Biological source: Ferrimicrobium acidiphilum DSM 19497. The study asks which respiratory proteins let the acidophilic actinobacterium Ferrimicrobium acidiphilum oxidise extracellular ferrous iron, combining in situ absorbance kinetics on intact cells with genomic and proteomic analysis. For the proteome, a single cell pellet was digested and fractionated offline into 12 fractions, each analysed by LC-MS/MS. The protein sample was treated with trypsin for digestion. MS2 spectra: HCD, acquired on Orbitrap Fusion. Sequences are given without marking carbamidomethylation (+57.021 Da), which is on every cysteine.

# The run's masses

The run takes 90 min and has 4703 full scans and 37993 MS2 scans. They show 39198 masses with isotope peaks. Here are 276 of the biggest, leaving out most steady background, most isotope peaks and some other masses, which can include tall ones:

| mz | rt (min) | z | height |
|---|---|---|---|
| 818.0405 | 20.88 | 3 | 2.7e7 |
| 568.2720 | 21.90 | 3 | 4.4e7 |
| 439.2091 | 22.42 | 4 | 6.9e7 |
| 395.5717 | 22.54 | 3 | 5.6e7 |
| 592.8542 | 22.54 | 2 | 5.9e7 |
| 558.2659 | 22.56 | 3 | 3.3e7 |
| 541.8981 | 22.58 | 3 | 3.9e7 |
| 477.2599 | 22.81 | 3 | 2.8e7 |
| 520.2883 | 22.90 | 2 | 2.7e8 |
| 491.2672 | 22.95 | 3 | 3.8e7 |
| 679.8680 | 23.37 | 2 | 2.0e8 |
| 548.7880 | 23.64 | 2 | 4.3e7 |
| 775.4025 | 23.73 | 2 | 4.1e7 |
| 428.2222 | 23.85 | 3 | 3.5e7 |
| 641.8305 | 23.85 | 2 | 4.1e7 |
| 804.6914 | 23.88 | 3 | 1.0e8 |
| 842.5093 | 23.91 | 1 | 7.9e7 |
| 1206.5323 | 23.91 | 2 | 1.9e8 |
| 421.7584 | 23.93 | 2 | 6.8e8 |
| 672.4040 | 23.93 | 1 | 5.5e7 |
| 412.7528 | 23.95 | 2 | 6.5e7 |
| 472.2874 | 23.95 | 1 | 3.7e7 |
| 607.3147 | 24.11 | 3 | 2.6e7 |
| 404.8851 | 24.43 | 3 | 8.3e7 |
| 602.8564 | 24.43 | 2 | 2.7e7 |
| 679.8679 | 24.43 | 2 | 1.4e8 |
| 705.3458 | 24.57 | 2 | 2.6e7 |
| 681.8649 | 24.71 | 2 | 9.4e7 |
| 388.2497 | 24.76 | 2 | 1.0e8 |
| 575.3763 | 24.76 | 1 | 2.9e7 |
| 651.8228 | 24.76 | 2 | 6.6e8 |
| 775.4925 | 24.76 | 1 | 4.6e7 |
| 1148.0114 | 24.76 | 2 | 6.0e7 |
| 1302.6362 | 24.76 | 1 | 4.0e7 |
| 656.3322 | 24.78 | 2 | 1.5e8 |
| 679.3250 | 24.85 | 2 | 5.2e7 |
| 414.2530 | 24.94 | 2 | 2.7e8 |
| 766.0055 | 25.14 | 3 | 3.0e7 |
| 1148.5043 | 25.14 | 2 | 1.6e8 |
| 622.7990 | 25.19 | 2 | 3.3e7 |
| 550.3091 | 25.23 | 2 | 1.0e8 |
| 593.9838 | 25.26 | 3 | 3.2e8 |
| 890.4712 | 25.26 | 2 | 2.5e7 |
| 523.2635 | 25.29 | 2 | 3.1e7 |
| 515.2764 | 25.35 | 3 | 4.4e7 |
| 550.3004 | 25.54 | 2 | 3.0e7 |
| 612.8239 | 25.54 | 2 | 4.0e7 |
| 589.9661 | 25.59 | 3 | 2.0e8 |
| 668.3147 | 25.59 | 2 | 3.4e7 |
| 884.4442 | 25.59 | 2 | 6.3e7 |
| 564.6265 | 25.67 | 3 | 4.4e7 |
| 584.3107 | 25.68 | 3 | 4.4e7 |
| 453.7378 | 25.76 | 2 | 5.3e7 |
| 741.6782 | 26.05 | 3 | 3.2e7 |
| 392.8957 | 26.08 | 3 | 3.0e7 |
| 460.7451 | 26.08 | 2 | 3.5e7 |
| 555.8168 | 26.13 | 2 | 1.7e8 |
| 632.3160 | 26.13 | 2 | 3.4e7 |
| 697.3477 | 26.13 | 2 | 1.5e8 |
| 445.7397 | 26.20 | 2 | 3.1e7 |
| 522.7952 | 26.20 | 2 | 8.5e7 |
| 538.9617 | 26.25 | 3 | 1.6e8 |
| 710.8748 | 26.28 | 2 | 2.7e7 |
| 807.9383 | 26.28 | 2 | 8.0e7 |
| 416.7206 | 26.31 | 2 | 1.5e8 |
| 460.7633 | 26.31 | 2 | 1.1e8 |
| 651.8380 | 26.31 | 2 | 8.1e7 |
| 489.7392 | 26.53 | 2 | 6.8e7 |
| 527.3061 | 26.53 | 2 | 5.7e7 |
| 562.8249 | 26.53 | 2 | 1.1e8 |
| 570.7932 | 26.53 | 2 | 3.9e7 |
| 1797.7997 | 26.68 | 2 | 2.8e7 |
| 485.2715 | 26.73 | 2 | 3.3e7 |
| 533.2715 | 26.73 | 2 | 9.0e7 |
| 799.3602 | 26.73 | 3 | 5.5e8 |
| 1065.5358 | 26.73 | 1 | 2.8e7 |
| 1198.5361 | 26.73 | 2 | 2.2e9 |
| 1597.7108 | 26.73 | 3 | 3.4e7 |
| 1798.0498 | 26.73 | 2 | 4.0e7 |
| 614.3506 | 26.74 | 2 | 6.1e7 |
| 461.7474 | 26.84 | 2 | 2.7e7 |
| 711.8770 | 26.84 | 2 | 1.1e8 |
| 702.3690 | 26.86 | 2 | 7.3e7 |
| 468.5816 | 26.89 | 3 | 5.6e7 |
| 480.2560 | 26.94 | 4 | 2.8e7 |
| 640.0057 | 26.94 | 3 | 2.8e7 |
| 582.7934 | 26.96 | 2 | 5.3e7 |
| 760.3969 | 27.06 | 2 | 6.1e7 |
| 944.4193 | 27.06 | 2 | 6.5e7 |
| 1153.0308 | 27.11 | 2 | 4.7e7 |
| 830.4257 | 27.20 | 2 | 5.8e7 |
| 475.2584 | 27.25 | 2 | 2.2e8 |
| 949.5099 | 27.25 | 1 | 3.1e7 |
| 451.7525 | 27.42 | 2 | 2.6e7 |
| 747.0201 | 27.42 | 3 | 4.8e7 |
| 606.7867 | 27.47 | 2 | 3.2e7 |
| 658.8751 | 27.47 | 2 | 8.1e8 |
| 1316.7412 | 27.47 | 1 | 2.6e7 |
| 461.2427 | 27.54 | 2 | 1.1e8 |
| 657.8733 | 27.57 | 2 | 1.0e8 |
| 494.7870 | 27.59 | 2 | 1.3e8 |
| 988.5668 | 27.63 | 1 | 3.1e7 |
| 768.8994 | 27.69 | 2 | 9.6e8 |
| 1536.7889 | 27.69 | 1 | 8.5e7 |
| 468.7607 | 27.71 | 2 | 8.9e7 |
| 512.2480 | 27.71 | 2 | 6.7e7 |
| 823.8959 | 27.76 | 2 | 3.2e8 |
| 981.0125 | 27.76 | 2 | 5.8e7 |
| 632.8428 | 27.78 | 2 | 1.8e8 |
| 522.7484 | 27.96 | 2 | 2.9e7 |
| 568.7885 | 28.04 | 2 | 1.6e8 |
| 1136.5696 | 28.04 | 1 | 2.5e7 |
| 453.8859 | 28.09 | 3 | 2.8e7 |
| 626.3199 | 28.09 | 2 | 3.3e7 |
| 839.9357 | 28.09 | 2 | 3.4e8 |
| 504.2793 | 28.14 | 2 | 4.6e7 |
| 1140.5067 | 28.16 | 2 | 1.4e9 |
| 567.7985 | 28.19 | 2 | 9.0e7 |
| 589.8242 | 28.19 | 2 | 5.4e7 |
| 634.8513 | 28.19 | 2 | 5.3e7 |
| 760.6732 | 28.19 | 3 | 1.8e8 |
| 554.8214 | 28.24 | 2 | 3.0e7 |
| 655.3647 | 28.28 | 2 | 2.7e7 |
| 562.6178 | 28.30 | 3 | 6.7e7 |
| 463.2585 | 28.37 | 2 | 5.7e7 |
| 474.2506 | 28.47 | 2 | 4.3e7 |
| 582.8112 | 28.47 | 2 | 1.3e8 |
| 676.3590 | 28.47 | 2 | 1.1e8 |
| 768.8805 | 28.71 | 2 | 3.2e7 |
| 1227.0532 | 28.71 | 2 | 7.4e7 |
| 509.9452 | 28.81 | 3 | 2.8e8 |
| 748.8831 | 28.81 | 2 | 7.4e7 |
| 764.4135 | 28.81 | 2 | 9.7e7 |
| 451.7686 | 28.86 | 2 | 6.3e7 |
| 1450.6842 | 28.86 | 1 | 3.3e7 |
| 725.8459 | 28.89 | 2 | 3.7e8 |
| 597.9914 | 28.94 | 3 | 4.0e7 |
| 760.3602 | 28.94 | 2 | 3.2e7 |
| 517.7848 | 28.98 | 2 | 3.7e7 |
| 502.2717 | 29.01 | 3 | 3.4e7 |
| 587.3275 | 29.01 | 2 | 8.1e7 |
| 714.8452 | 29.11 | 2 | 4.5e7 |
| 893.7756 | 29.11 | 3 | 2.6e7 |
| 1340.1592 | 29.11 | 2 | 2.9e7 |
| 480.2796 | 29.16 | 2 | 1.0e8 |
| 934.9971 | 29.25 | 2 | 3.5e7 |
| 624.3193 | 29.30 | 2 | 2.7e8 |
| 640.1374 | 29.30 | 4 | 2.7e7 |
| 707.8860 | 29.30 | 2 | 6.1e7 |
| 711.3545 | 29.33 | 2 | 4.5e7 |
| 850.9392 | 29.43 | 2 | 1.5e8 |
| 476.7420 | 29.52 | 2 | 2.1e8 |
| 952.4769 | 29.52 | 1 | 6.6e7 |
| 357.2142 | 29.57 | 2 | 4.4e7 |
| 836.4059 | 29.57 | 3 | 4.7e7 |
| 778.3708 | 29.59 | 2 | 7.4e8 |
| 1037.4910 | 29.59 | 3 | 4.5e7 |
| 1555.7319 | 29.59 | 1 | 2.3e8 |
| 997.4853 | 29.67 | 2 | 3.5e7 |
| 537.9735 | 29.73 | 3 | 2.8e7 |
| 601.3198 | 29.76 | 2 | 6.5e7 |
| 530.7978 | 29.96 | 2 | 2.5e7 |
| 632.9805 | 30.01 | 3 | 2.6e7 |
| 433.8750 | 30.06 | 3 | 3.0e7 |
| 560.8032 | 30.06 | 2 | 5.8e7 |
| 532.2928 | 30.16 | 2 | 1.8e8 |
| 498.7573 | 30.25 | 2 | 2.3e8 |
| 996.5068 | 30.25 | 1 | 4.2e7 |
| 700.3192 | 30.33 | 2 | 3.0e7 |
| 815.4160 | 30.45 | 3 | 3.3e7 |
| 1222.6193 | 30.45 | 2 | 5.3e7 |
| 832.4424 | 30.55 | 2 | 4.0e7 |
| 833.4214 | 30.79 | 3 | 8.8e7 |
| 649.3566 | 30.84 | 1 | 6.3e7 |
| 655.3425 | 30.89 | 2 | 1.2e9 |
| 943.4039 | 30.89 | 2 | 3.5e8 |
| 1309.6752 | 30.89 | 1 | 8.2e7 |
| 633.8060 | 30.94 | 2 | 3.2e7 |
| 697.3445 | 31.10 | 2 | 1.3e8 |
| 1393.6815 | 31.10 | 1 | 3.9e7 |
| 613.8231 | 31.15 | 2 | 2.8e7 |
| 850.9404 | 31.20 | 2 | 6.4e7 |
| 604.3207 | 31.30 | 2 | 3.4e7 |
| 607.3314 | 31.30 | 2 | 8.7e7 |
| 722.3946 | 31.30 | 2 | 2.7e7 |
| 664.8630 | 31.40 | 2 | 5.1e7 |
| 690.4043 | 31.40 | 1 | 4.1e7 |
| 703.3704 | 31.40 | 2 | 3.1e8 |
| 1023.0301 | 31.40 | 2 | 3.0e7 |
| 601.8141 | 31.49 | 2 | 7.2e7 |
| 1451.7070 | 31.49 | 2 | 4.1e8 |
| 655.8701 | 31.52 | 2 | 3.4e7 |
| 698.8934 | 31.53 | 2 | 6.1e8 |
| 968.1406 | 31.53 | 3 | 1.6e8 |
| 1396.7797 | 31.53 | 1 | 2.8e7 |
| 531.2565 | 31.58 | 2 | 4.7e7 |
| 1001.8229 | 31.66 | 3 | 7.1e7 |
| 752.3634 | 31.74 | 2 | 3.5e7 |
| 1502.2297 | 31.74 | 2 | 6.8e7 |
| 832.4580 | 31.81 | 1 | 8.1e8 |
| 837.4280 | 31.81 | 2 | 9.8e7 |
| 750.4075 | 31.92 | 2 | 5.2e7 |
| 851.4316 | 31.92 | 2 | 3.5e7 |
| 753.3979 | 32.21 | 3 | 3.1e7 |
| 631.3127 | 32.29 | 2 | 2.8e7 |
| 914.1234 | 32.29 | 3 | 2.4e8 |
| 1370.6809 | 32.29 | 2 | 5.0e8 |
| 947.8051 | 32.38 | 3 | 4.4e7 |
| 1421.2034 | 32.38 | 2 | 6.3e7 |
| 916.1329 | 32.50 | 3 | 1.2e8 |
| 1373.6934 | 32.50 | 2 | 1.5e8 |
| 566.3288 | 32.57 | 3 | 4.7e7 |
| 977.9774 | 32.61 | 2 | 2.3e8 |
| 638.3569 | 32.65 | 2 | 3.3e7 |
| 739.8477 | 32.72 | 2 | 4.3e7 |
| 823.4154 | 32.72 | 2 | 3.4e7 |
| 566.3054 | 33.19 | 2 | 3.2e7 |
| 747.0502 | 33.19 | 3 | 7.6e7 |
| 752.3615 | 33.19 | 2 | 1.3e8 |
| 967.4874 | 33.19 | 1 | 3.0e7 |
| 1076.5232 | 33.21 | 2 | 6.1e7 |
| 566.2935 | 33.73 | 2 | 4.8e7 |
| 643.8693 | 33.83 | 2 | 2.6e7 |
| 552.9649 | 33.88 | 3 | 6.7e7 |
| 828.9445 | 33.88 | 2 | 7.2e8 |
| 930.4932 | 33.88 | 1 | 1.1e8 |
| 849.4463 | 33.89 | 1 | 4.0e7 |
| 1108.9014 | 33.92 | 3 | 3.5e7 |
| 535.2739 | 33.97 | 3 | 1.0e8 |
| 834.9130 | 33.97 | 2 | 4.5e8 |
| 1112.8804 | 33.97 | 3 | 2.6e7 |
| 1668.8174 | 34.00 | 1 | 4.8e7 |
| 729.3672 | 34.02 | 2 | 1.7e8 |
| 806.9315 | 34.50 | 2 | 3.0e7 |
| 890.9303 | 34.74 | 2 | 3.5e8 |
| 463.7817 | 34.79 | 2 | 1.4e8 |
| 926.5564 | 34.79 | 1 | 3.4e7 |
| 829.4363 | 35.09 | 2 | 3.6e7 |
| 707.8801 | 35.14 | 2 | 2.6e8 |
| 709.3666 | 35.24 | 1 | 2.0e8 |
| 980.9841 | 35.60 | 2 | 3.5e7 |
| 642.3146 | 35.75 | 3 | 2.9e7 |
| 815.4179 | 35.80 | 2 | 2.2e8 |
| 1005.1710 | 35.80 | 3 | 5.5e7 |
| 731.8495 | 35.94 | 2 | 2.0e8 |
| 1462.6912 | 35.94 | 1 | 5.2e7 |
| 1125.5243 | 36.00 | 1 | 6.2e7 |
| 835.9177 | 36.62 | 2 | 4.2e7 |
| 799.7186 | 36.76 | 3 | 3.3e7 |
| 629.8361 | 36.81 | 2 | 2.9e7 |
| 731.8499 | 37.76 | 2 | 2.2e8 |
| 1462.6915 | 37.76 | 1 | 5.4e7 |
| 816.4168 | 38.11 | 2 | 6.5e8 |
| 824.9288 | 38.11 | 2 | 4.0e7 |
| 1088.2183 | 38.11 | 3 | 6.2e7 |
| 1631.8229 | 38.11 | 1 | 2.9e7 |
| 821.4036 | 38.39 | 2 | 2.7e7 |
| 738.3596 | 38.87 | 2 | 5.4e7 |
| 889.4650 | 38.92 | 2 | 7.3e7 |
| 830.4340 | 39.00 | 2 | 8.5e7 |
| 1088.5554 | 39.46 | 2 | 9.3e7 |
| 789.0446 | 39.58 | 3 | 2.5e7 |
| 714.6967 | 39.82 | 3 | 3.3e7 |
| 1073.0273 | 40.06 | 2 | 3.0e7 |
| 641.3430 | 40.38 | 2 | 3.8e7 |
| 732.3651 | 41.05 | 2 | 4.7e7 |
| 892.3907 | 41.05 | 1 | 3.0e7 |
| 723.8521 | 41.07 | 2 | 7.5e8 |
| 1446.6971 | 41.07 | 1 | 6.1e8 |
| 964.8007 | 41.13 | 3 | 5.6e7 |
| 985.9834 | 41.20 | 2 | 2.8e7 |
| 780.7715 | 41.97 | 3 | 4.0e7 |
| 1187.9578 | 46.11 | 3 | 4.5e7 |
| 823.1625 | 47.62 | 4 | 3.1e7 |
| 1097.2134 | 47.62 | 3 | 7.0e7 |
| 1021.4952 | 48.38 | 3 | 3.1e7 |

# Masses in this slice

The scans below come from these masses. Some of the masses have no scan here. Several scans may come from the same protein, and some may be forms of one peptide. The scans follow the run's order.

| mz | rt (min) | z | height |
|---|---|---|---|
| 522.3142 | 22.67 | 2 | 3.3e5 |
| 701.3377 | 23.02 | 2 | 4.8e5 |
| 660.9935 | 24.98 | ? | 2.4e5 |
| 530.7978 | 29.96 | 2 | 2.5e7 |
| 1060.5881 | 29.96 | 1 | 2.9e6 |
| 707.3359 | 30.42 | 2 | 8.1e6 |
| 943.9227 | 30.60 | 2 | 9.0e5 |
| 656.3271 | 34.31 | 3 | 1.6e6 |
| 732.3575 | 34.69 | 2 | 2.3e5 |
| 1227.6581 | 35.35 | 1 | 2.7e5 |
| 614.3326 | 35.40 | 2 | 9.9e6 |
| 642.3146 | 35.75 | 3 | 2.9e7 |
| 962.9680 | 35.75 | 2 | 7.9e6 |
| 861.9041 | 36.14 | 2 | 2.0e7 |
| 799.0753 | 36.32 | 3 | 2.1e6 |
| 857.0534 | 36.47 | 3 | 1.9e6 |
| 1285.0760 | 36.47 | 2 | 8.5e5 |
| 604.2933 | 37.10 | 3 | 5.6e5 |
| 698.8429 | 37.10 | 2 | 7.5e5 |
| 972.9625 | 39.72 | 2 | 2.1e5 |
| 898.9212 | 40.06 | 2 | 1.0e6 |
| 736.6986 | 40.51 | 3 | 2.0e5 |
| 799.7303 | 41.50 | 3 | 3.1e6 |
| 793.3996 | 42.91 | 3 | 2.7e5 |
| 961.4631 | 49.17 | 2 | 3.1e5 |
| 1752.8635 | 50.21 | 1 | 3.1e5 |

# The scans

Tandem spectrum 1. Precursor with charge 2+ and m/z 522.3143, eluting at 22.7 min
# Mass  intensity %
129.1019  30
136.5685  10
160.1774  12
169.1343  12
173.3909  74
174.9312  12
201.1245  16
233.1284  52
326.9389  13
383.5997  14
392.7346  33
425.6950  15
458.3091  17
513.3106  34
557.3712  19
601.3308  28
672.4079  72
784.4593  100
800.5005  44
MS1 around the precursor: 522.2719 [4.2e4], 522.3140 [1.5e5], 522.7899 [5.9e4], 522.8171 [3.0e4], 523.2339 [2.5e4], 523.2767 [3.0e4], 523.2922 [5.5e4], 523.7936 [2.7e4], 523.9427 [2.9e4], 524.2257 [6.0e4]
Peak labels:
ion	m/z
y4+	458.3091
y5+ +V	557.3712
y6+ +D	672.4079
y7+ +K	800.5005
precursor-H2O++	513.3106
Rank 1: GSVKDVVALR
Reliability: 90%
From: Threonine--tRNA ligase (thrZ, A0A0D8FXE8)

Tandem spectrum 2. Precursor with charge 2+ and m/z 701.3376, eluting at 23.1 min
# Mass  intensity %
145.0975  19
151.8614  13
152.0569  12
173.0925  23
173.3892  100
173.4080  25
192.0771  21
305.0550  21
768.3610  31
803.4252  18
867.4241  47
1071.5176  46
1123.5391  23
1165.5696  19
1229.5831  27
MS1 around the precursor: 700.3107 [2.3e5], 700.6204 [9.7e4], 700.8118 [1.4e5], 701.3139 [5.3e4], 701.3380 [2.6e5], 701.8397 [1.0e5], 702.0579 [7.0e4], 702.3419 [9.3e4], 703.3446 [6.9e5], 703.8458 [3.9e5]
Peak labels:
ion	m/z
y7+	768.3610
y8+ +V	867.4241
y10+ +GF	1071.5176
y12+ +SA	1229.5831
b2+ +TA	173.0925
y8-CH4SO+	803.4252
a2+	145.0975
Rank 1: TASAGFVNM[+15.9949]TATSK
Reliability: 90%
From: 3-oxoacyl-[acyl-carrier-protein] synthase 2 (fabF2, A0A0D8FRM2)

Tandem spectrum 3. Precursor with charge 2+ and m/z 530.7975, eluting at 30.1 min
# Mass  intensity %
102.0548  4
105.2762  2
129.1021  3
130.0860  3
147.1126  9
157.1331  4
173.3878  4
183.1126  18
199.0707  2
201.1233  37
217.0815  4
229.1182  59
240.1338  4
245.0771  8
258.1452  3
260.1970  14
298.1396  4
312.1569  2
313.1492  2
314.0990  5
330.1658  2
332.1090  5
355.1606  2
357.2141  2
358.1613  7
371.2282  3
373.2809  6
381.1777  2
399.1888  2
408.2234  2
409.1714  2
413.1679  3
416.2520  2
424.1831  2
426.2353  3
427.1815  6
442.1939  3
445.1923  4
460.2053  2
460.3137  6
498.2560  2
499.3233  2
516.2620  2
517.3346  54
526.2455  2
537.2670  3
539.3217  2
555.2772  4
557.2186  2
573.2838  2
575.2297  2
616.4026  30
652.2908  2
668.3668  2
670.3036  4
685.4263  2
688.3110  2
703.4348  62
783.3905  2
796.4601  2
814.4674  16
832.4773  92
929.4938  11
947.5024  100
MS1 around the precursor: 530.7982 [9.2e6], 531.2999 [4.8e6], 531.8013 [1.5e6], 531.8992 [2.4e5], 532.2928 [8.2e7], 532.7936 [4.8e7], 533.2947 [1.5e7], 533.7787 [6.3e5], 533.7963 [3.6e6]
Peak labels:
ion	m/z
y1+ +K	147.1126
y2+ +L	260.1970
y3+ +I	373.2809
y4+ +S	460.3137
y5+ +G	517.3346
y6+ +V	616.4026
y7+ +S	703.4348
y8+ +E	832.4773
y9+ +N[+0.9840]	947.5024
b2+ +LN[+0.9840]	229.1182
b3+ +E	358.1613
b4+ +S	445.1923
b7+ +VGS	688.3110
y1-H2O+	129.1021
y1-NH3+	130.0860
y5-H2O+	499.3233
y7-H2O+	685.4263
y8-H2O+	814.4674
y9-H2O+	929.4938
b4-H2O+	427.1815
b5-H2O+	526.2455
b7-H2O+	670.3036
b8-H2O+	783.3905
a2+	201.1233
a3+	330.1658
int. ES-H2O	199.0707
int. ES	217.0815
int. GSI-H2O	240.1338
int. N[+0.9840]E	245.0771
int. GSI	258.1452
int. N[+0.9840]ES-H2O	314.0990
int. N[+0.9840]ES	332.1090
int. VGSI	357.2141
int. GSIL	371.2282
immonium E	102.0548
Rank 1: LN[+0.9840]ESVGSILK
Reliability: 99%
From: Glutathione transport system permease protein GsiC (gsiC1, A0A0D8FXV7)

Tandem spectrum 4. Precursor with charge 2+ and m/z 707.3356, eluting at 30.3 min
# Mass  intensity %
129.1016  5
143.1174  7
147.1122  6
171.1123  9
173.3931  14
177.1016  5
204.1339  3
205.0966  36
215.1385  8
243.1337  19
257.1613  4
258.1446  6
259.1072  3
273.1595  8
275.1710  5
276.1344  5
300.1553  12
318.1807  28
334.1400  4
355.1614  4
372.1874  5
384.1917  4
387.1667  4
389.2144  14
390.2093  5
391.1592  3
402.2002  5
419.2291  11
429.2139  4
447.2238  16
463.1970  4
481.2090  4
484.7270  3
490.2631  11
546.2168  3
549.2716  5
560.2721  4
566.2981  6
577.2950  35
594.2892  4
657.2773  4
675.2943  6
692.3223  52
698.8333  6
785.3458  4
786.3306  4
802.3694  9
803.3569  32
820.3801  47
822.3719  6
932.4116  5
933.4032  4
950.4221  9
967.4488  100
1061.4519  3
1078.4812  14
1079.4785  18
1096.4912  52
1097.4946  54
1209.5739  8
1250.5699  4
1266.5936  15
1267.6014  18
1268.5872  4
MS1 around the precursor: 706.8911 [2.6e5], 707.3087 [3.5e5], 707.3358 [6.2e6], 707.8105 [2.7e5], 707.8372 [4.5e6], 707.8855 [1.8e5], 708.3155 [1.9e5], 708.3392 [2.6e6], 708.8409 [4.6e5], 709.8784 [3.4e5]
Peak labels:
ion	m/z
y1+ +K	147.1122
y2+ +Q	275.1710
y3+ +N	389.2144
y4+ +T	490.2631
y5+ +S	577.2950
y6+ +D	692.3223
y7+ +Q	820.3801
y8+ +F	967.4488
y9+ +E	1096.4912
y10+ +L	1209.5739
y11+ +G	1266.5936
b2+ +FG	205.0966
b3+ +L	318.1807
b4+ +E	447.2238
b5+ +F	594.2892
y1-H2O+	129.1016
y2-H2O+	257.1613
y2-NH3+	258.1446
y3-NH3+	372.1874
y5-NH3+	560.2721
y6-NH3+	675.2943
y7-H2O+	802.3694
y7-NH3+	803.3569
y8-NH3+	950.4221
y9-H2O+	1078.4812
b4-H2O+	429.2139
a2+	177.1016
a4+	419.2291
a5+	566.2981
int. GL-CO	143.1174
int. GL	171.1123
int. LE-CO	215.1385
int. LE	243.1337
int. FQ	276.1344
int. GLE	300.1553
int. FQD	391.1592
y9-H2O+ 13C	1079.4785
y9+ 13C	1097.4946
y11+ 13C	1267.6014
Rank 1: FGLEFQDSTNQK
Reliability: 99%
From: Threonine--tRNA ligase (thrZ, A0A0D8FXE8)

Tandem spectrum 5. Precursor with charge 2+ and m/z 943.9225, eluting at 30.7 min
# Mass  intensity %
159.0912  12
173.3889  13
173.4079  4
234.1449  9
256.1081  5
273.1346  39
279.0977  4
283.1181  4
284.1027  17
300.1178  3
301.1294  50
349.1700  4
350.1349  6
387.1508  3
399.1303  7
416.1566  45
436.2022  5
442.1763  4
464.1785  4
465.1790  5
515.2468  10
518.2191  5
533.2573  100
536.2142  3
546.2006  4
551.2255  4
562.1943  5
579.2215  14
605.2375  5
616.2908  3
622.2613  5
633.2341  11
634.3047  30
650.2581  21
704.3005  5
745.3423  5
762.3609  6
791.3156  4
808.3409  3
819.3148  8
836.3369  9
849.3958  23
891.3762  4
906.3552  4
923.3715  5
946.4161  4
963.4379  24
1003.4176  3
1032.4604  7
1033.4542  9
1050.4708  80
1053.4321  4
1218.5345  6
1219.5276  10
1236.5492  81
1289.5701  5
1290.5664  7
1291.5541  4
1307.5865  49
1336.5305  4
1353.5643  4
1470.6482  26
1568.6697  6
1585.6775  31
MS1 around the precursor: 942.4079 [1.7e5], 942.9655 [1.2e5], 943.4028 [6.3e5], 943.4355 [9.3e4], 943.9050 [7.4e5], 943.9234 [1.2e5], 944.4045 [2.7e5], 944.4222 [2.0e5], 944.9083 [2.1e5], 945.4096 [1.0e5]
Peak labels:
ion	m/z
y10-NH3+	1050.4708
Rank 1: CFEAGALATGASCTISDR
Reliability: 50%
Next best: CFEAAGLATGASCTISDR (10%)
The order of two neighbouring residues is in doubt.
From: Peptidase M20 domain-containing protein 2 (abgB, A0A0D8FY09), if the peptide is right
Looks chimeric with: NWDYAWSNSQTPSDSK (2+, m/z 943.40): y2+ 234.1449, b2+ 301.1294, y3+ 349.1700, b3+ 416.1566, y4+ 436.2022, y5+ 533.2573, b4+ 579.2215, y6+ 634.3047, b5+ 650.2581, y7+ 762.3609, b6+ 836.3369, y8+ 849.3958, b7+ 923.3715, y9+ 963.4379, y11+ 1236.5492, y12+ 1307.5865, y13+ 1470.6482, y14+ 1585.6775

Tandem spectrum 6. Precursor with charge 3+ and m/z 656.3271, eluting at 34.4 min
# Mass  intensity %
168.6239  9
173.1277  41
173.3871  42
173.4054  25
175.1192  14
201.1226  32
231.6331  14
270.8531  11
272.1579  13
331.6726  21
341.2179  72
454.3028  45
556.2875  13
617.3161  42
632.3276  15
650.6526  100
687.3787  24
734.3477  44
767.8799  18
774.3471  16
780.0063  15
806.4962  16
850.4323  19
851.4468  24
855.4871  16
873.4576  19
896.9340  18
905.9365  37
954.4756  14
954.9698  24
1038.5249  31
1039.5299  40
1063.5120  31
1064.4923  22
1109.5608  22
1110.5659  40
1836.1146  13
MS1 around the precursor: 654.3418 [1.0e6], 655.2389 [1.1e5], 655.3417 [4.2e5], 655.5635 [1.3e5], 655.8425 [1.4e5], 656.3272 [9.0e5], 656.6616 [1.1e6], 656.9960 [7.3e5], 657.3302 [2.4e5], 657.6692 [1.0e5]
Peak labels:
ion	m/z
y1+ +R	175.1192
y3++ +MR	231.6331
y5++ +AE	331.6726
y10++	617.3161
y13++ +VSD	767.8799
y15++ +FE	905.9365
b6+	734.3477
b9+ +LSE	1063.5120
b15++	896.9340
precursor-NH3+++	650.6526
Rank 1: RFEVSDLSEIEAEMRR
Reliability: 90%
From: Threonine--tRNA ligase (thrZ, A0A0D8FXE8)

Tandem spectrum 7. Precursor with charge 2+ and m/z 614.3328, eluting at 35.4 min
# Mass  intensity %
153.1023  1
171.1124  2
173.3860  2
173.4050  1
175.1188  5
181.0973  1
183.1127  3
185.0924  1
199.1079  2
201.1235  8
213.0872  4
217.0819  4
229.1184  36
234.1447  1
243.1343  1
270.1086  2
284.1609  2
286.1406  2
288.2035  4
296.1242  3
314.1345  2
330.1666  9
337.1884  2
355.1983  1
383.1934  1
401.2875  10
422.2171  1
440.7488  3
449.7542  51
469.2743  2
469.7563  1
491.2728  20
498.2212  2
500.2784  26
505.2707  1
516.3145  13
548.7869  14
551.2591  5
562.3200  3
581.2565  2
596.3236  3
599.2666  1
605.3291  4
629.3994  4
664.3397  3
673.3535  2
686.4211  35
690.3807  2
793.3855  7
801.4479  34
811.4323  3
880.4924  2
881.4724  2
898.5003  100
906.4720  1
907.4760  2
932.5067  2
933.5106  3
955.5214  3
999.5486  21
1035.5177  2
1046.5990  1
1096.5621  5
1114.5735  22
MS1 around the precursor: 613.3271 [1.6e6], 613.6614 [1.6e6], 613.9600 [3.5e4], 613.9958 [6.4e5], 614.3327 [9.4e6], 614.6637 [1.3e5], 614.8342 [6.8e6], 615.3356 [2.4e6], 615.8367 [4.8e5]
Peak labels:
ion	m/z
y1+ +R	175.1188
y2+ +L	288.2035
y3+ +I	401.2875
y4+ +D	516.3145
y5+ +L	629.3994
y6+ +G	686.4211
y7+ +D	801.4479
y8+ +P	898.5003
y8++	449.7542
y9+ +T	999.5486
y9++	500.2784
y10+ +D	1114.5735
b2+ +ID	229.1184
b3+ +T	330.1666
b6+ +PDG	599.2666
y8-H2O+	880.4924
y8-NH3+	881.4724
y8-H2O++	440.7488
y9-H2O++	491.2728
y10-H2O+	1096.5621
y10-H2O++	548.7869
b6-H2O+	581.2565
a2+	201.1235
precursor-H2O++	605.3291
int. GL	171.1124
int. TP-H2O	181.0973
int. PD-CO	185.0924
int. TP	199.1079
int. PD	213.0872
int. DT	217.0819
int. PDG	270.1086
int. DGL	286.1406
int. DTP-H2O	296.1242
int. DTP	314.1345
int. PDGL	383.1934
int. PDGLD	498.2212
Rank 1: IDTPDGLDILR
Reliability: 99%
From: Threonine--tRNA ligase (thrZ, A0A0D8FXE8)

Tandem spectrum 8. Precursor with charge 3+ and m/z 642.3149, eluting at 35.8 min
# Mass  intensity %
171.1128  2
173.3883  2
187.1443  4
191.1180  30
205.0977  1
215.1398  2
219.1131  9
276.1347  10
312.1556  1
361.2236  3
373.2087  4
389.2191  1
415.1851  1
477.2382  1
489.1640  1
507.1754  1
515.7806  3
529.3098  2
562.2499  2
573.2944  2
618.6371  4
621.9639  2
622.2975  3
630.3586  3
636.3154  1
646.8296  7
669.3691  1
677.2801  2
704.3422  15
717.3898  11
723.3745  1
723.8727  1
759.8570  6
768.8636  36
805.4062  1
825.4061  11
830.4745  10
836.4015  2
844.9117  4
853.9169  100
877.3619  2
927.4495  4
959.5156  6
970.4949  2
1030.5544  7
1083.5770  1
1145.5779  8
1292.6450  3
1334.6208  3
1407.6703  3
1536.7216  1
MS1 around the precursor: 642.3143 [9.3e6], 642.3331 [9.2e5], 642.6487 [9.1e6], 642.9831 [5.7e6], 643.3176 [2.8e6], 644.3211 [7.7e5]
Peak labels:
ion	m/z
y3+ +PEK	373.2087
y4+ +R	529.3098
y5+ +T	630.3586
y6+ +S	717.3898
y7+ +L	830.4745
y8+ +E	959.5156
y9+ +A	1030.5544
y9++	515.7806
y10+ +D	1145.5779
y10++	573.2944
y11+ +F	1292.6450
y11++	646.8296
y12+ +D	1407.6703
y12++	704.3422
y13+ +E	1536.7216
y13++	768.8636
y15++ +GL	853.9169
y16++ +F	927.4495
y16+++	618.6371
b2+ +AF	219.1131
b3+ +G	276.1347
b4+ +L	389.2191
y13-H2O++	759.8570
y15-H2O++	844.9117
a2+	191.1180
a4+	361.2236
precursor-H2O+++	636.3154
int. GL	171.1128
int. FG	205.0977
int. GLED	415.1851
int. EDFD	507.1754
Rank 1: AFGLEDFDAELSTRPEK
Reliability: 99%
From: Threonine--tRNA ligase (thrZ, A0A0D8FXE8)

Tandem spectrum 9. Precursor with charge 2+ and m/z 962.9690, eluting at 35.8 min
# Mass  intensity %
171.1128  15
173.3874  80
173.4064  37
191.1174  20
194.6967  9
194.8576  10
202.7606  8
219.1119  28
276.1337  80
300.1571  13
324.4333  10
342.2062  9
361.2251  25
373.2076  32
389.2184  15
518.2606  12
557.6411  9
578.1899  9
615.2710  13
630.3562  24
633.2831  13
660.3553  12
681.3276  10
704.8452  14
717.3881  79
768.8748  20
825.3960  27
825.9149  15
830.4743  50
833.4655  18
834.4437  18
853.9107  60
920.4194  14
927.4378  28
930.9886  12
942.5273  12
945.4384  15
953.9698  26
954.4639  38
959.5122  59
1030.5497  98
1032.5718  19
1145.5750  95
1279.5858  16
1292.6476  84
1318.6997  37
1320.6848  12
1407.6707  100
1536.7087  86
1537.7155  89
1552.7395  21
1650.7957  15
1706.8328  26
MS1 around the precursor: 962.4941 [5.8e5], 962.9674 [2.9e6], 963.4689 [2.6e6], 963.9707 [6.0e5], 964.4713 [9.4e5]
The same neutral mass as scan 8, in a different charge state and at about the same time. The peaks in common include scan 8's y8+, y9+, y10+, y11+, y12+, y13+, y15++ and y16++.
Peak labels:
ion	m/z
y3+ +PEK	373.2076
y5+ +TR	630.3562
y6+ +S	717.3881
y7+ +L	830.4743
y8+ +E	959.5122
y9+ +A	1030.5497
y10+ +D	1145.5750
y11+ +F	1292.6476
y12+ +D	1407.6707
y13+ +E	1536.7087
y15+ +GL	1706.8328
y15++	853.9107
y16++ +F	927.4378
b2+ +AF	219.1119
b3+ +G	276.1337
b4+ +L	389.2184
b5+ +E	518.2606
b6+ +D	633.2831
b14+	1552.7395
b15++ +P	825.3960
b6-H2O+	615.2710
a2+	191.1174
a4+	361.2251
precursor-H2O++	953.9698
precursor-NH3++	954.4639
int. GL	171.1128
int. GLE	300.1571
y13+ 13C	1537.7155
Rank 1: AFGLEDFDAELSTRPEK
Reliability: 99%
From: Threonine--tRNA ligase (thrZ, A0A0D8FXE8)

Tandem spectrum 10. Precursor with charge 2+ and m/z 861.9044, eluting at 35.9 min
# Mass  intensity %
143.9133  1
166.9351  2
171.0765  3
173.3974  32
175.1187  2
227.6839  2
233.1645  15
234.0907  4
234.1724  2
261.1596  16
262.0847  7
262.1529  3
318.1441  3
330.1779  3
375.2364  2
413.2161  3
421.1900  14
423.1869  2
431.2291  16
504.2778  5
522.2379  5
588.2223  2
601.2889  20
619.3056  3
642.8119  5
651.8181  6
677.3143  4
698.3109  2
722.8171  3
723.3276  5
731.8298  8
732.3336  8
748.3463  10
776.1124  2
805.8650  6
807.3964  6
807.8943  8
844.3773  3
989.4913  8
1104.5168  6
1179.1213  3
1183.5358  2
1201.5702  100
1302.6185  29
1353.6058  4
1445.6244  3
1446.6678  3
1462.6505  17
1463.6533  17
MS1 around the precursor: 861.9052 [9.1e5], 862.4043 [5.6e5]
Peak labels:
ion	m/z
y1+ +R	175.1187
y2+ +S	262.1529
y3+ +L	375.2364
y4+ +E	504.2778
y5+ +D	619.3056
y6+ +E	748.3463
y8+ +QL	989.4913
y10+ +PD	1201.5702
y10++	601.2889
y11+ +T	1302.6185
y11++	651.8181
y12+ +C	1462.6505
y12++	731.8298
b2+ +IF	261.1596
b3+ +C	421.1900
b4+ +T	522.2379
b9+	1104.5168
y11-H2O++	642.8119
y12-NH3+	1445.6244
y12-H2O++	722.8171
a2+	233.1645
int. CT-CO	234.0907
int. CT	262.0847
y12++ 13C	732.3336
y12+ 13C	1463.6533
Rank 1: IFCTPDQLEDELSR
Reliability: 99%
From: Threonine--tRNA ligase (thrZ, A0A0D8FXE8)

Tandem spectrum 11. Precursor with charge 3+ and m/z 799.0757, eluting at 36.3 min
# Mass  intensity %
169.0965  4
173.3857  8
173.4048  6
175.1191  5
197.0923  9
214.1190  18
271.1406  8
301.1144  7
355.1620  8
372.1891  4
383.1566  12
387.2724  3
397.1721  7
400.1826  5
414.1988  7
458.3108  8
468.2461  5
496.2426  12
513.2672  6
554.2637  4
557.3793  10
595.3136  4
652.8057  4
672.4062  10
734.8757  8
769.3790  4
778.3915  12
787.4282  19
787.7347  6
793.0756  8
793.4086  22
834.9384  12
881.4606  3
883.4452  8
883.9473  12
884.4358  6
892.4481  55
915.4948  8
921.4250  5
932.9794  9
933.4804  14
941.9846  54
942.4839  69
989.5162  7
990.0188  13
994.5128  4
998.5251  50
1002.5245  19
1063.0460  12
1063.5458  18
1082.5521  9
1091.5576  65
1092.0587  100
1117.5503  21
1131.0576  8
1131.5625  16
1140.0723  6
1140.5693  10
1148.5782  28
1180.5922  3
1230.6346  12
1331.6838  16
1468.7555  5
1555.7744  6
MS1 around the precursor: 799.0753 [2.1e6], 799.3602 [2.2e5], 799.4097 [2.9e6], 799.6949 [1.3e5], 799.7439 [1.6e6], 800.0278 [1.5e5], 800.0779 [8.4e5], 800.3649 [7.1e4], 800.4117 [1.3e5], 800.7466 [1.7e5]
Peak labels:
ion	m/z
y1+ +R	175.1191
y3+ +LV	387.2724
y4+ +A	458.3108
y5+ +V	557.3793
y6+ +D	672.4062
y7+ +D	787.4282
y8+ +Q	915.4948
y9+ +S	1002.5245
y10+ +D	1117.5503
y11+ +L	1230.6346
y12+ +T	1331.6838
y13+ +H	1468.7555
y13++	734.8757
y14+ +S	1555.7744
y14++	778.3915
y15++ +I	834.9384
y16++ +D	892.4481
y17++ +V	941.9846
y18++ +L	998.5251
y19++ +E	1063.0460
y20++ +G	1091.5576
y21++ +N	1148.5782
b2+ +VN	214.1190
b3+ +G	271.1406
b4+ +E	400.1826
b5+ +L	513.2672
y14-H2O++	769.3790
y16-H2O++	883.4452
y17-H2O++	932.9794
y18-H2O++	989.5162
y18-NH3++	990.0188
y20-H2O++	1082.5521
y21-NH3++	1140.0723
b2-NH3+	197.0923
b4-NH3+	383.1566
b5-NH3+	496.2426
b6-NH3+	595.3136
a4+	372.1891
precursor-H2O+++	793.0756
precursor-NH3+++	793.4086
int. NGE	301.1144
int. NGEL	414.1988
y16-H2O++ 13C	883.9473
y17-H2O++ 13C	933.4804
y17++ 13C	942.4839
y19++ 13C	1063.5458
y20++ 13C	1092.0587
y21-NH3++ 13C	1140.5693
Rank 1: VNGELVDISHTLDSQDDVALVR
Reliability: 99%
From: Threonine--tRNA ligase (thrZ, A0A0D8FXE8)

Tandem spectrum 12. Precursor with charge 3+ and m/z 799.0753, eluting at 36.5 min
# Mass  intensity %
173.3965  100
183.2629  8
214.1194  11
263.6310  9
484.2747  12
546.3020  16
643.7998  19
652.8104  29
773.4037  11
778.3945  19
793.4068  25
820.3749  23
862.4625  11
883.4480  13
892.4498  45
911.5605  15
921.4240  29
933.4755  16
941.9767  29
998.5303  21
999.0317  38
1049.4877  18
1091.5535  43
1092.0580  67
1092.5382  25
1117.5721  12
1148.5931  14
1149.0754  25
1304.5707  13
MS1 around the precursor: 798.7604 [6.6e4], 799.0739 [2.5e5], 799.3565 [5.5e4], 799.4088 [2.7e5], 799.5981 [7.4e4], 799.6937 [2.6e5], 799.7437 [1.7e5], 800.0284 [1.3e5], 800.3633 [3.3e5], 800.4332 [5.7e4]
The same precursor as scan 11 and at about the same time. Recurring here: that scan's b2+, y10+, y14++, y16++, y17++, y18++, y20++ and y21++.
Peak labels:
ion	m/z
y10+	1117.5721
y14++	778.3945
y16++ +DI	892.4498
y17++ +V	941.9767
y18++ +L	998.5303
y20++ +GE	1091.5535
y21++ +N	1148.5931
b2+ +VN	214.1194
y16-H2O++	883.4480
y17-NH3++	933.4755
precursor-NH3+++	793.4068
y18++ 13C	999.0317
y20++ 13C	1092.0580
Rank 1: VNGELVDISHTLDSQDDVALVR
Reliability: 90%
From: Threonine--tRNA ligase (thrZ, A0A0D8FXE8)

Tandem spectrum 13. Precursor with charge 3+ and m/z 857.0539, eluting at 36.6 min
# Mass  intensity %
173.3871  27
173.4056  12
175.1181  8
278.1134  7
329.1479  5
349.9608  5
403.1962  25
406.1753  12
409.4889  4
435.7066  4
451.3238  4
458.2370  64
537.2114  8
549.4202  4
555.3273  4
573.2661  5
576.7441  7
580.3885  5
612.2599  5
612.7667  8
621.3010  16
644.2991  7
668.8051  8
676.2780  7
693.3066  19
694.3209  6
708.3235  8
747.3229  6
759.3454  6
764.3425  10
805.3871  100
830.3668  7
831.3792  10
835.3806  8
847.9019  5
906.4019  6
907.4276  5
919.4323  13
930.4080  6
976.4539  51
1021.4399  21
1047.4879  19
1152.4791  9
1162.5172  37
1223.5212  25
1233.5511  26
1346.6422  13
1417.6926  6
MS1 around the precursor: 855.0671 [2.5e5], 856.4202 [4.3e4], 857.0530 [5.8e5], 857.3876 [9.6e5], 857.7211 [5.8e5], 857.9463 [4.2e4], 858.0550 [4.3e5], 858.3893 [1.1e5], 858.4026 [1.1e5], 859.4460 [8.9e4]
Peak labels:
ion	m/z
y1+ +R	175.1181
y4+ +PAD	458.2370
y5+ +Y	621.3010
y6+ +S	708.3235
y7+ +P	805.3871
y7++	403.1962
y8+ +N	919.4323
y9+ +G	976.4539
y10+ +A	1047.4879
y11+ +D	1162.5172
y12+ +A	1233.5511
y13+ +L	1346.6422
y14+ +A	1417.6926
b2+ +YN	278.1134
b3+ +Q	406.1753
b4+ +M	537.2114
b6+ +GV	693.3066
b7+ +A	764.3425
b8+ +A	835.3806
b9+ +A	906.4019
b10+ +D	1021.4399
b11+ +M	1152.4791
b12+ +A	1223.5212
y19-NH3++	930.4080
b6-NH3+	676.2780
b7-NH3+	747.3229
int. AAAD	329.1479
Rank 1: YNQMGVAAADMALADAGNPSYPADR
Reliability: 99%
From: 3-oxoacyl-[acyl-carrier-protein] synthase 2 (fabF2, A0A0D8FRM2)

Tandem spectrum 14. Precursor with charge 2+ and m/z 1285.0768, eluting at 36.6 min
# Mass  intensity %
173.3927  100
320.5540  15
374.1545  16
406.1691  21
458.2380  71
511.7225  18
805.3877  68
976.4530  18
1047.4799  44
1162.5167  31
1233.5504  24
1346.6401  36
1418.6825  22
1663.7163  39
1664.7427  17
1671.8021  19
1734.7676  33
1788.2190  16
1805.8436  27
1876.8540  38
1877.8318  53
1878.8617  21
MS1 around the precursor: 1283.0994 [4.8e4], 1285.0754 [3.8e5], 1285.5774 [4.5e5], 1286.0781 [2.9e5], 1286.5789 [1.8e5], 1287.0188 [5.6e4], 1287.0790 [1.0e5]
Same neutral mass as scan 13, in a different charge state and at about the same time. The peaks in common include that scan's b3+, y4+, y7+, y9+, y10+, y11+, y12+ and y13+.
Peak labels:
ion	m/z
y4+	458.2380
y7+ +PSY	805.3877
y9+ +GN	976.4530
y10+ +A	1047.4799
y11+ +D	1162.5167
y12+ +A	1233.5504
y13+ +L	1346.6401
y17+	1734.7676
y19+ +AA	1876.8540
b3+ +YNQ	406.1691
Rank 1: YNQMGVAAADMALADAGNPSYPADR
Reliability: 99%
From: 3-oxoacyl-[acyl-carrier-protein] synthase 2 (fabF2, A0A0D8FRM2)

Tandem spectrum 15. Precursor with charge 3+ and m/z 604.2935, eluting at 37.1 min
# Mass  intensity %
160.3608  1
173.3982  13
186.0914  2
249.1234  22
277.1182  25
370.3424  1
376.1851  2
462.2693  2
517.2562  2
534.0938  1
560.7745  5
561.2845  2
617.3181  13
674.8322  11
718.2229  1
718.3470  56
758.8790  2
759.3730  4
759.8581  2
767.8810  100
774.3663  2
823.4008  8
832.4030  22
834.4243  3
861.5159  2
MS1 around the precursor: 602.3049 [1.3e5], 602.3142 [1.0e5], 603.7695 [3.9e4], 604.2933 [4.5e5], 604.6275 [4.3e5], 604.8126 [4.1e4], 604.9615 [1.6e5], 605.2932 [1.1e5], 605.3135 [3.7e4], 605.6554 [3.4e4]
Peak labels:
ion	m/z
y8++	517.2562
y9++ +S	560.7745
y10++ +L	617.3181
y11++ +D	674.8322
y12++ +S	718.3470
y13++ +V	767.8810
y14++ +E	832.4030
b2+ +FE	277.1182
b3+ +V	376.1851
y13-H2O++	758.8790
y13-NH3++	759.3730
y14-H2O++	823.4008
a2+	249.1234
Rank 1: FEVSDLSEIEAEMRR
Reliability: 99%
From: Threonine--tRNA ligase (thrZ, A0A0D8FXE8)

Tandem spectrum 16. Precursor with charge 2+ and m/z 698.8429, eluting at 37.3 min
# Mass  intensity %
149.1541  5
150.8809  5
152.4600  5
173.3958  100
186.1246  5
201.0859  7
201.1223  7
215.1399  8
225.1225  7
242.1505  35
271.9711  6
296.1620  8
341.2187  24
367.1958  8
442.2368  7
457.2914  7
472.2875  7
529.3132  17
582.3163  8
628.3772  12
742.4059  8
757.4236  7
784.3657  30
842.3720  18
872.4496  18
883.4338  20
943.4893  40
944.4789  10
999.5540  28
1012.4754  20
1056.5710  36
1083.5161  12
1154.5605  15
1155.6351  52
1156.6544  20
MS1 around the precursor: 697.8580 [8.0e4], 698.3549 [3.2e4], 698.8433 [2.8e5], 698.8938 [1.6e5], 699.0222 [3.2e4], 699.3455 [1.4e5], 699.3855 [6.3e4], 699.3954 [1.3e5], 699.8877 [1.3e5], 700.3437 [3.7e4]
Peak labels:
ion	m/z
y6+	784.3657
y7+ +V	883.4338
y8+ +E	1012.4754
y9+ +A	1083.5161
y10+ +A	1154.5605
b2-H2O+	225.1225
b3-H2O+	296.1620
b4-H2O+	367.1958
a2+	215.1399
Rank 1: ELAAEVSDYLMR
Reliability: 99%
From: VIT family protein (FEAC_13680, A0A0D8FUT4)
Looks chimeric with: IQVIADEVGPSLR (2+, m/z 698.89): b2+ 242.1505, b3+ 341.2187, y4+ 472.2875, y5+ 529.3132, y6+ 628.3772, y7+ 757.4236, y8+ 872.4496, y9+ 943.4893, y10+ 1056.5710, y11+ 1155.6351

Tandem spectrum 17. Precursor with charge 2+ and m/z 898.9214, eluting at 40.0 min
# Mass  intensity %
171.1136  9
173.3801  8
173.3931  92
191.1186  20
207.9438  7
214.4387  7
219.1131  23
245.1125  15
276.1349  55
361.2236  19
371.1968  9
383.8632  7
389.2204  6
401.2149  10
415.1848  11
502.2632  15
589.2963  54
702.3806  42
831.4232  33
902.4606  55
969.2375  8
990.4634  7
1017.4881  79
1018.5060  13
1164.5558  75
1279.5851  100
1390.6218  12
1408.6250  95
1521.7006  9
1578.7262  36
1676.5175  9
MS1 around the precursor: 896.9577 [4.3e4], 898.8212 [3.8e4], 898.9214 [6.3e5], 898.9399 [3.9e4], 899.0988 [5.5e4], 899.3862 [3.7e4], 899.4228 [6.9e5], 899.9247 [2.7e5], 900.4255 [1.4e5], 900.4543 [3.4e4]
Compared with scan 8, the neutral mass is about 128.09 Da lighter. The peaks in common include that scan's b2+, b3+ and b4+. Moved by the same mass: scan 8's y3+ to 245.1125 (y2+ here), y4+ to 401.2149 (y3+ here), y5+ to 502.2632 (y4+ here), y6+ to 589.2963 (y5+ here), y7+ to 702.3806 (y6+ here).
Peak labels:
ion	m/z
y2+ +PE	245.1125
y3+ +R	401.2149
y4+ +T	502.2632
y5+ +S	589.2963
y6+ +L	702.3806
y7+ +E	831.4232
y8+ +A	902.4606
y9+ +D	1017.4881
y10+ +F	1164.5558
y11+ +D	1279.5851
y12+ +E	1408.6250
y13+ +L	1521.7006
y14+ +G	1578.7262
b2+ +AF	219.1131
b3+ +G	276.1349
b4+ +L	389.2204
y12-H2O+	1390.6218
a2+	191.1186
a4+	361.2236
int. GL	171.1136
int. GLED	415.1848
Rank 1: AFGLEDFDAELSTRPE
Reliability: 99%
From: Threonine--tRNA ligase (thrZ, A0A0D8FXE8)

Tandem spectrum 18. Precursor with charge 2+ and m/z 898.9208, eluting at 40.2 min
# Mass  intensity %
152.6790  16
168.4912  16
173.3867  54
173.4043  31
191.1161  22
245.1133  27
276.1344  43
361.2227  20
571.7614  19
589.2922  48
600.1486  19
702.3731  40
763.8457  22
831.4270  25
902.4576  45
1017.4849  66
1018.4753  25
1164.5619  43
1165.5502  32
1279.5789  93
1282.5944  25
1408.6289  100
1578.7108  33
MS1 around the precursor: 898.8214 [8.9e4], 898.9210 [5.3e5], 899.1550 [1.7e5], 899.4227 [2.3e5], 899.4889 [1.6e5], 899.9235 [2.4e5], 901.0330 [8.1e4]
Same precursor as scan 17 and at about the same time. Shared peaks include that scan's y6+, y7+, y8+, y9+, y10+, y11+, y12+ and y14+.
Peak labels:
ion	m/z
y2+ +PE	245.1133
y5+ +STR	589.2922
y6+ +L	702.3731
y7+ +E	831.4270
y8+ +A	902.4576
y9+ +D	1017.4849
y10+ +F	1164.5619
y11+ +D	1279.5789
y12+ +E	1408.6289
y14+ +GL	1578.7108
b3+ +AFG	276.1344
a2+	191.1161
Rank 1: AFGLEDFDAELSTRPE
Reliability: 99%
From: Threonine--tRNA ligase (thrZ, A0A0D8FXE8)

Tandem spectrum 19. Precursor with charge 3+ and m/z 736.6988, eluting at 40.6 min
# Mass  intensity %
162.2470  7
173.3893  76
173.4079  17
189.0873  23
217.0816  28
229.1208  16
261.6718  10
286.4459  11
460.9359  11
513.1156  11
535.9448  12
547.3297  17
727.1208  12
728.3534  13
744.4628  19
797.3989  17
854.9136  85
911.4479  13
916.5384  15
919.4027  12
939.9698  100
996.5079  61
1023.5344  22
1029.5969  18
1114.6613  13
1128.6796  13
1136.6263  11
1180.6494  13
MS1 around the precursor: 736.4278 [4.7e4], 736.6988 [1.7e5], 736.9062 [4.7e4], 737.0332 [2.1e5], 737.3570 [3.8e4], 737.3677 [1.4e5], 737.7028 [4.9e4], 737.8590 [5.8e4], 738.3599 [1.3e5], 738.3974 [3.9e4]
Peak labels:
ion	m/z
y4+	547.3297
y8+	1023.5344
y9+ +L	1136.6263
y13++	797.3989
y14++ +D	854.9136
y15++ +I	911.4479
y16++ +G	939.9698
y17++ +L	996.5079
b2+ +SE	217.0816
a2+	189.0873
Rank 1: SELGIDEAEQLFQ[+0.9840]AQ[+0.9840]PFKR
Reliability: 85%
From: Threonine--tRNA ligase (thrZ, A0A0D8FXE8)

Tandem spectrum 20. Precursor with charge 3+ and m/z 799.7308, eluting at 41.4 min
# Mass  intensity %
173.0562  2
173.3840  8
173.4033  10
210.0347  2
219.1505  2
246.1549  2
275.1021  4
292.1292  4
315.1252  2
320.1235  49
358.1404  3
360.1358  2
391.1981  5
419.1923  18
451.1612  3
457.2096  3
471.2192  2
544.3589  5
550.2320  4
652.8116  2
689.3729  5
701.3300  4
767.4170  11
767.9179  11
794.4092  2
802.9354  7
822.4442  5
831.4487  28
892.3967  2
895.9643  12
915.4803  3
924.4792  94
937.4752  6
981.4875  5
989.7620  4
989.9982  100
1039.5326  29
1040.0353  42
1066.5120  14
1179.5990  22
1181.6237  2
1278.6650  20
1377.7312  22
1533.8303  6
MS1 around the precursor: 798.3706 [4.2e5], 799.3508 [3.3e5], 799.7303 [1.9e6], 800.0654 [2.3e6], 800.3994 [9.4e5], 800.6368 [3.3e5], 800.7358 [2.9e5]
Peak labels:
ion	m/z
y2+ +AR	246.1549
y5+ +KAV	544.3589
y7+ +YD	822.4442
y8+ +D	937.4752
y9+ +E	1066.5120
y10+ +L	1179.5990
y11+ +V	1278.6650
y12+ +V	1377.7312
y12++	689.3729
y14+ +GV	1533.8303
y14++	767.4170
y15++ +A	802.9354
y16++ +G	831.4487
y17++ +E	895.9643
y18++ +G	924.4792
y19++ +M	989.9982
y20++ +V	1039.5326
b2+ +DG	173.0562
b3+ +F	320.1235
b4+ +V	419.1923
b5+ +M	550.2320
y18-H2O++	915.4803
y19-NH3++	981.4875
a3+	292.1292
a4+	391.1981
y14++ 13C	767.9179
y20++ 13C	1040.0353
Rank 1: DGFVMGEGAGVVVLEDYDKAVAR
Reliability: 99%
From: 3-oxoacyl-[acyl-carrier-protein] synthase 2 (fabF2, A0A0D8FRM2)

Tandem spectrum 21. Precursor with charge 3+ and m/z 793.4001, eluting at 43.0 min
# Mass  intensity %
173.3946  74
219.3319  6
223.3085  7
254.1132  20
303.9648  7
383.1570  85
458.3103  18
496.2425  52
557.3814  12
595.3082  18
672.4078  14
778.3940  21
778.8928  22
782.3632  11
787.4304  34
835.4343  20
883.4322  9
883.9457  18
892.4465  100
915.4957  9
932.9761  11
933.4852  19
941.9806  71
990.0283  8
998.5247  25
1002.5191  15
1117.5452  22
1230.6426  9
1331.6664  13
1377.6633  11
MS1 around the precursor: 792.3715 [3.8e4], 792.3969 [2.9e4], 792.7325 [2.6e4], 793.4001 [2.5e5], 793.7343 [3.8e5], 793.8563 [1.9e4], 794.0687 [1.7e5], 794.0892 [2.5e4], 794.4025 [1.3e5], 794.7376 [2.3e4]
Compared with scan 12, this peptide measures about 17.03 Da lighter. Shared peaks include scan 12's y14++, y16++, y17++ and y18++.
Peak labels:
ion	m/z
y4+	458.3103
y5+ +V	557.3814
y6+ +D	672.4078
y7+ +D	787.4304
y8+ +Q	915.4957
y9+ +S	1002.5191
y10+ +D	1117.5452
y11+ +L	1230.6426
y12+ +T	1331.6664
y14++ +SH	778.3940
y16++ +DI	892.4465
y17++ +V	941.9806
y18++ +L	998.5247
b3+ +VN[-17.0265]G	254.1132
b4+ +E	383.1570
b5+ +L	496.2425
b6+ +V	595.3082
y16-H2O++	883.4322
y16-NH3++	883.9457
y17-H2O++	932.9761
y14++ 13C	778.8928
y17-H2O++ 13C	933.4852
Rank 1: VN[-17.0265]GELVDISHTLDSQDDVALVR
Reliability: 70%
From: Threonine--tRNA ligase (thrZ, A0A0D8FXE8), if the peptide is right

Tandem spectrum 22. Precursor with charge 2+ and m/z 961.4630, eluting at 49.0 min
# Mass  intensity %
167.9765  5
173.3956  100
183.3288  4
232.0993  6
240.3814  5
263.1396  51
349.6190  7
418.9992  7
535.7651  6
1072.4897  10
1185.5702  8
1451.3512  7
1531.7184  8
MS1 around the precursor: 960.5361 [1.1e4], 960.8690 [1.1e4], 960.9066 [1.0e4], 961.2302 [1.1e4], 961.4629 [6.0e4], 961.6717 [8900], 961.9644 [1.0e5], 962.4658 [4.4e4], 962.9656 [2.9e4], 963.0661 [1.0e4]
Peak labels:
ion	m/z
y2+ +PF	263.1396
b10+	1072.4897
b11+ +L	1185.5702
b14+ +FQA	1531.7184
Rank 1: SELGIDEAEQLFQAQPF
Reliability: 90%
From: Threonine--tRNA ligase (thrZ, A0A0D8FXE8)

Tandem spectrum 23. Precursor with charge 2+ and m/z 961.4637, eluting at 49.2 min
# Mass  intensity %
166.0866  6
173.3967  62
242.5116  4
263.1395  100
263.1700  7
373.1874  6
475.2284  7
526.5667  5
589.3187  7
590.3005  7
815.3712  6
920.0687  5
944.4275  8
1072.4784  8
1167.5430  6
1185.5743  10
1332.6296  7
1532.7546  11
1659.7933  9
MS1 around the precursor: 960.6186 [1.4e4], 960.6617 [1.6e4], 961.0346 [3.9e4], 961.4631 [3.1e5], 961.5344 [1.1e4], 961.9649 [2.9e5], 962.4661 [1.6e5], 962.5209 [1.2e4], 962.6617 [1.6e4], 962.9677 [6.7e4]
Same precursor as scan 22 and at about the same time. Shared peaks include that scan's b10+, b11+ and y2+.
Peak labels:
ion	m/z
y1+ +F	166.0866
y2+ +P	263.1395
y5+ +QAQ	590.3005
b8+	815.3712
b9+ +E	944.4275
b10+ +Q	1072.4784
b11+ +L	1185.5743
b12+ +F	1332.6296
b15+ +QAQ	1659.7933
y3-H2O+	373.1874
b11-H2O+	1167.5430
int. FQAQ	475.2284
Rank 1: SELGIDEAEQLFQAQPF
Reliability: 90%
From: Threonine--tRNA ligase (thrZ, A0A0D8FXE8)

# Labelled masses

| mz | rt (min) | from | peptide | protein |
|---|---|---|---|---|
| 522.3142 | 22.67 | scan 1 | GSVKDVVALR | thrZ |
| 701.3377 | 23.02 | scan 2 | TASAGFVNM[+15.9949]TATSK | fabF2 |
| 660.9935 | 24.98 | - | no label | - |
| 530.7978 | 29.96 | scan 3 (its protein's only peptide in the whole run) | LN[+0.9840]ESVGSILK | gsiC1 (rests on one peptide) |
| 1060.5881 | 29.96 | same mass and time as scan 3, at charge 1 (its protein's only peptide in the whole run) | LN[+0.9840]ESVGSILK | gsiC1 (rests on one peptide) |
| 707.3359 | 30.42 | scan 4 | FGLEFQDSTNQK | thrZ |
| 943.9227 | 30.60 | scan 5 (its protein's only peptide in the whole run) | CFEAGALATGASCTISDR (uncertain) | abgB, if the peptide is right (rests on one peptide) |
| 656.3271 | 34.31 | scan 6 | RFEVSDLSEIEAEMRR | thrZ |
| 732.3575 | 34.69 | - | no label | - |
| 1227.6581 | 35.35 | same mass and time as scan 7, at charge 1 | IDTPDGLDILR | thrZ |
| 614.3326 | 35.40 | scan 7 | IDTPDGLDILR | thrZ |
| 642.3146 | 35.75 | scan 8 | AFGLEDFDAELSTRPEK | thrZ |
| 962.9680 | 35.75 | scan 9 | AFGLEDFDAELSTRPEK | thrZ |
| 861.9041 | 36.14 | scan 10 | IFCTPDQLEDELSR | thrZ |
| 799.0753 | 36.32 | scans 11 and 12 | VNGELVDISHTLDSQDDVALVR | thrZ |
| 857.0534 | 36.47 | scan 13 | YNQMGVAAADMALADAGNPSYPADR | fabF2 |
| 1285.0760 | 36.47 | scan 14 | YNQMGVAAADMALADAGNPSYPADR | fabF2 |
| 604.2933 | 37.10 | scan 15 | FEVSDLSEIEAEMRR | thrZ |
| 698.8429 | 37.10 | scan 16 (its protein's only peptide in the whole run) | ELAAEVSDYLMR | VIT family protein (A0A0D8FUT4) (rests on one peptide) |
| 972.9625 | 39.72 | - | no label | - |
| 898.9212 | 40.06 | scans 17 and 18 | AFGLEDFDAELSTRPE | thrZ |
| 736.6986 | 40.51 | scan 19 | SELGIDEAEQLFQ[+0.9840]AQ[+0.9840]PFKR | thrZ |
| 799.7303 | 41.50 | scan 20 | DGFVMGEGAGVVVLEDYDKAVAR | fabF2 |
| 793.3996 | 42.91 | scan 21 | VN[-17.0265]GELVDISHTLDSQDDVALVR (uncertain) | thrZ, if the peptide is right |
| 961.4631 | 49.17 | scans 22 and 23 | SELGIDEAEQLFQAQPF | thrZ |
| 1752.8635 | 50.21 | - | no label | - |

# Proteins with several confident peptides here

- Scans 1, 4, 6, 7, 8, 9, 10, 11, 12, 15, 17, 18, 19, 22 and 23: 11 peptides of Threonine--tRNA ligase (thrZ, A0A0D8FXE8). These scans cover residues 25-67, 108-123, 134-152, 387-400, 411-427 and 494-505 of its 643 residues. Scan 21 may belong here too.
- Scans 2, 13, 14 and 20: 3 peptides of 3-oxoacyl-[acyl-carrier-protein] synthase 2 (fabF2, A0A0D8FRM2). These scans cover residues 69-93, 191-204 and 216-238 of its 400 residues.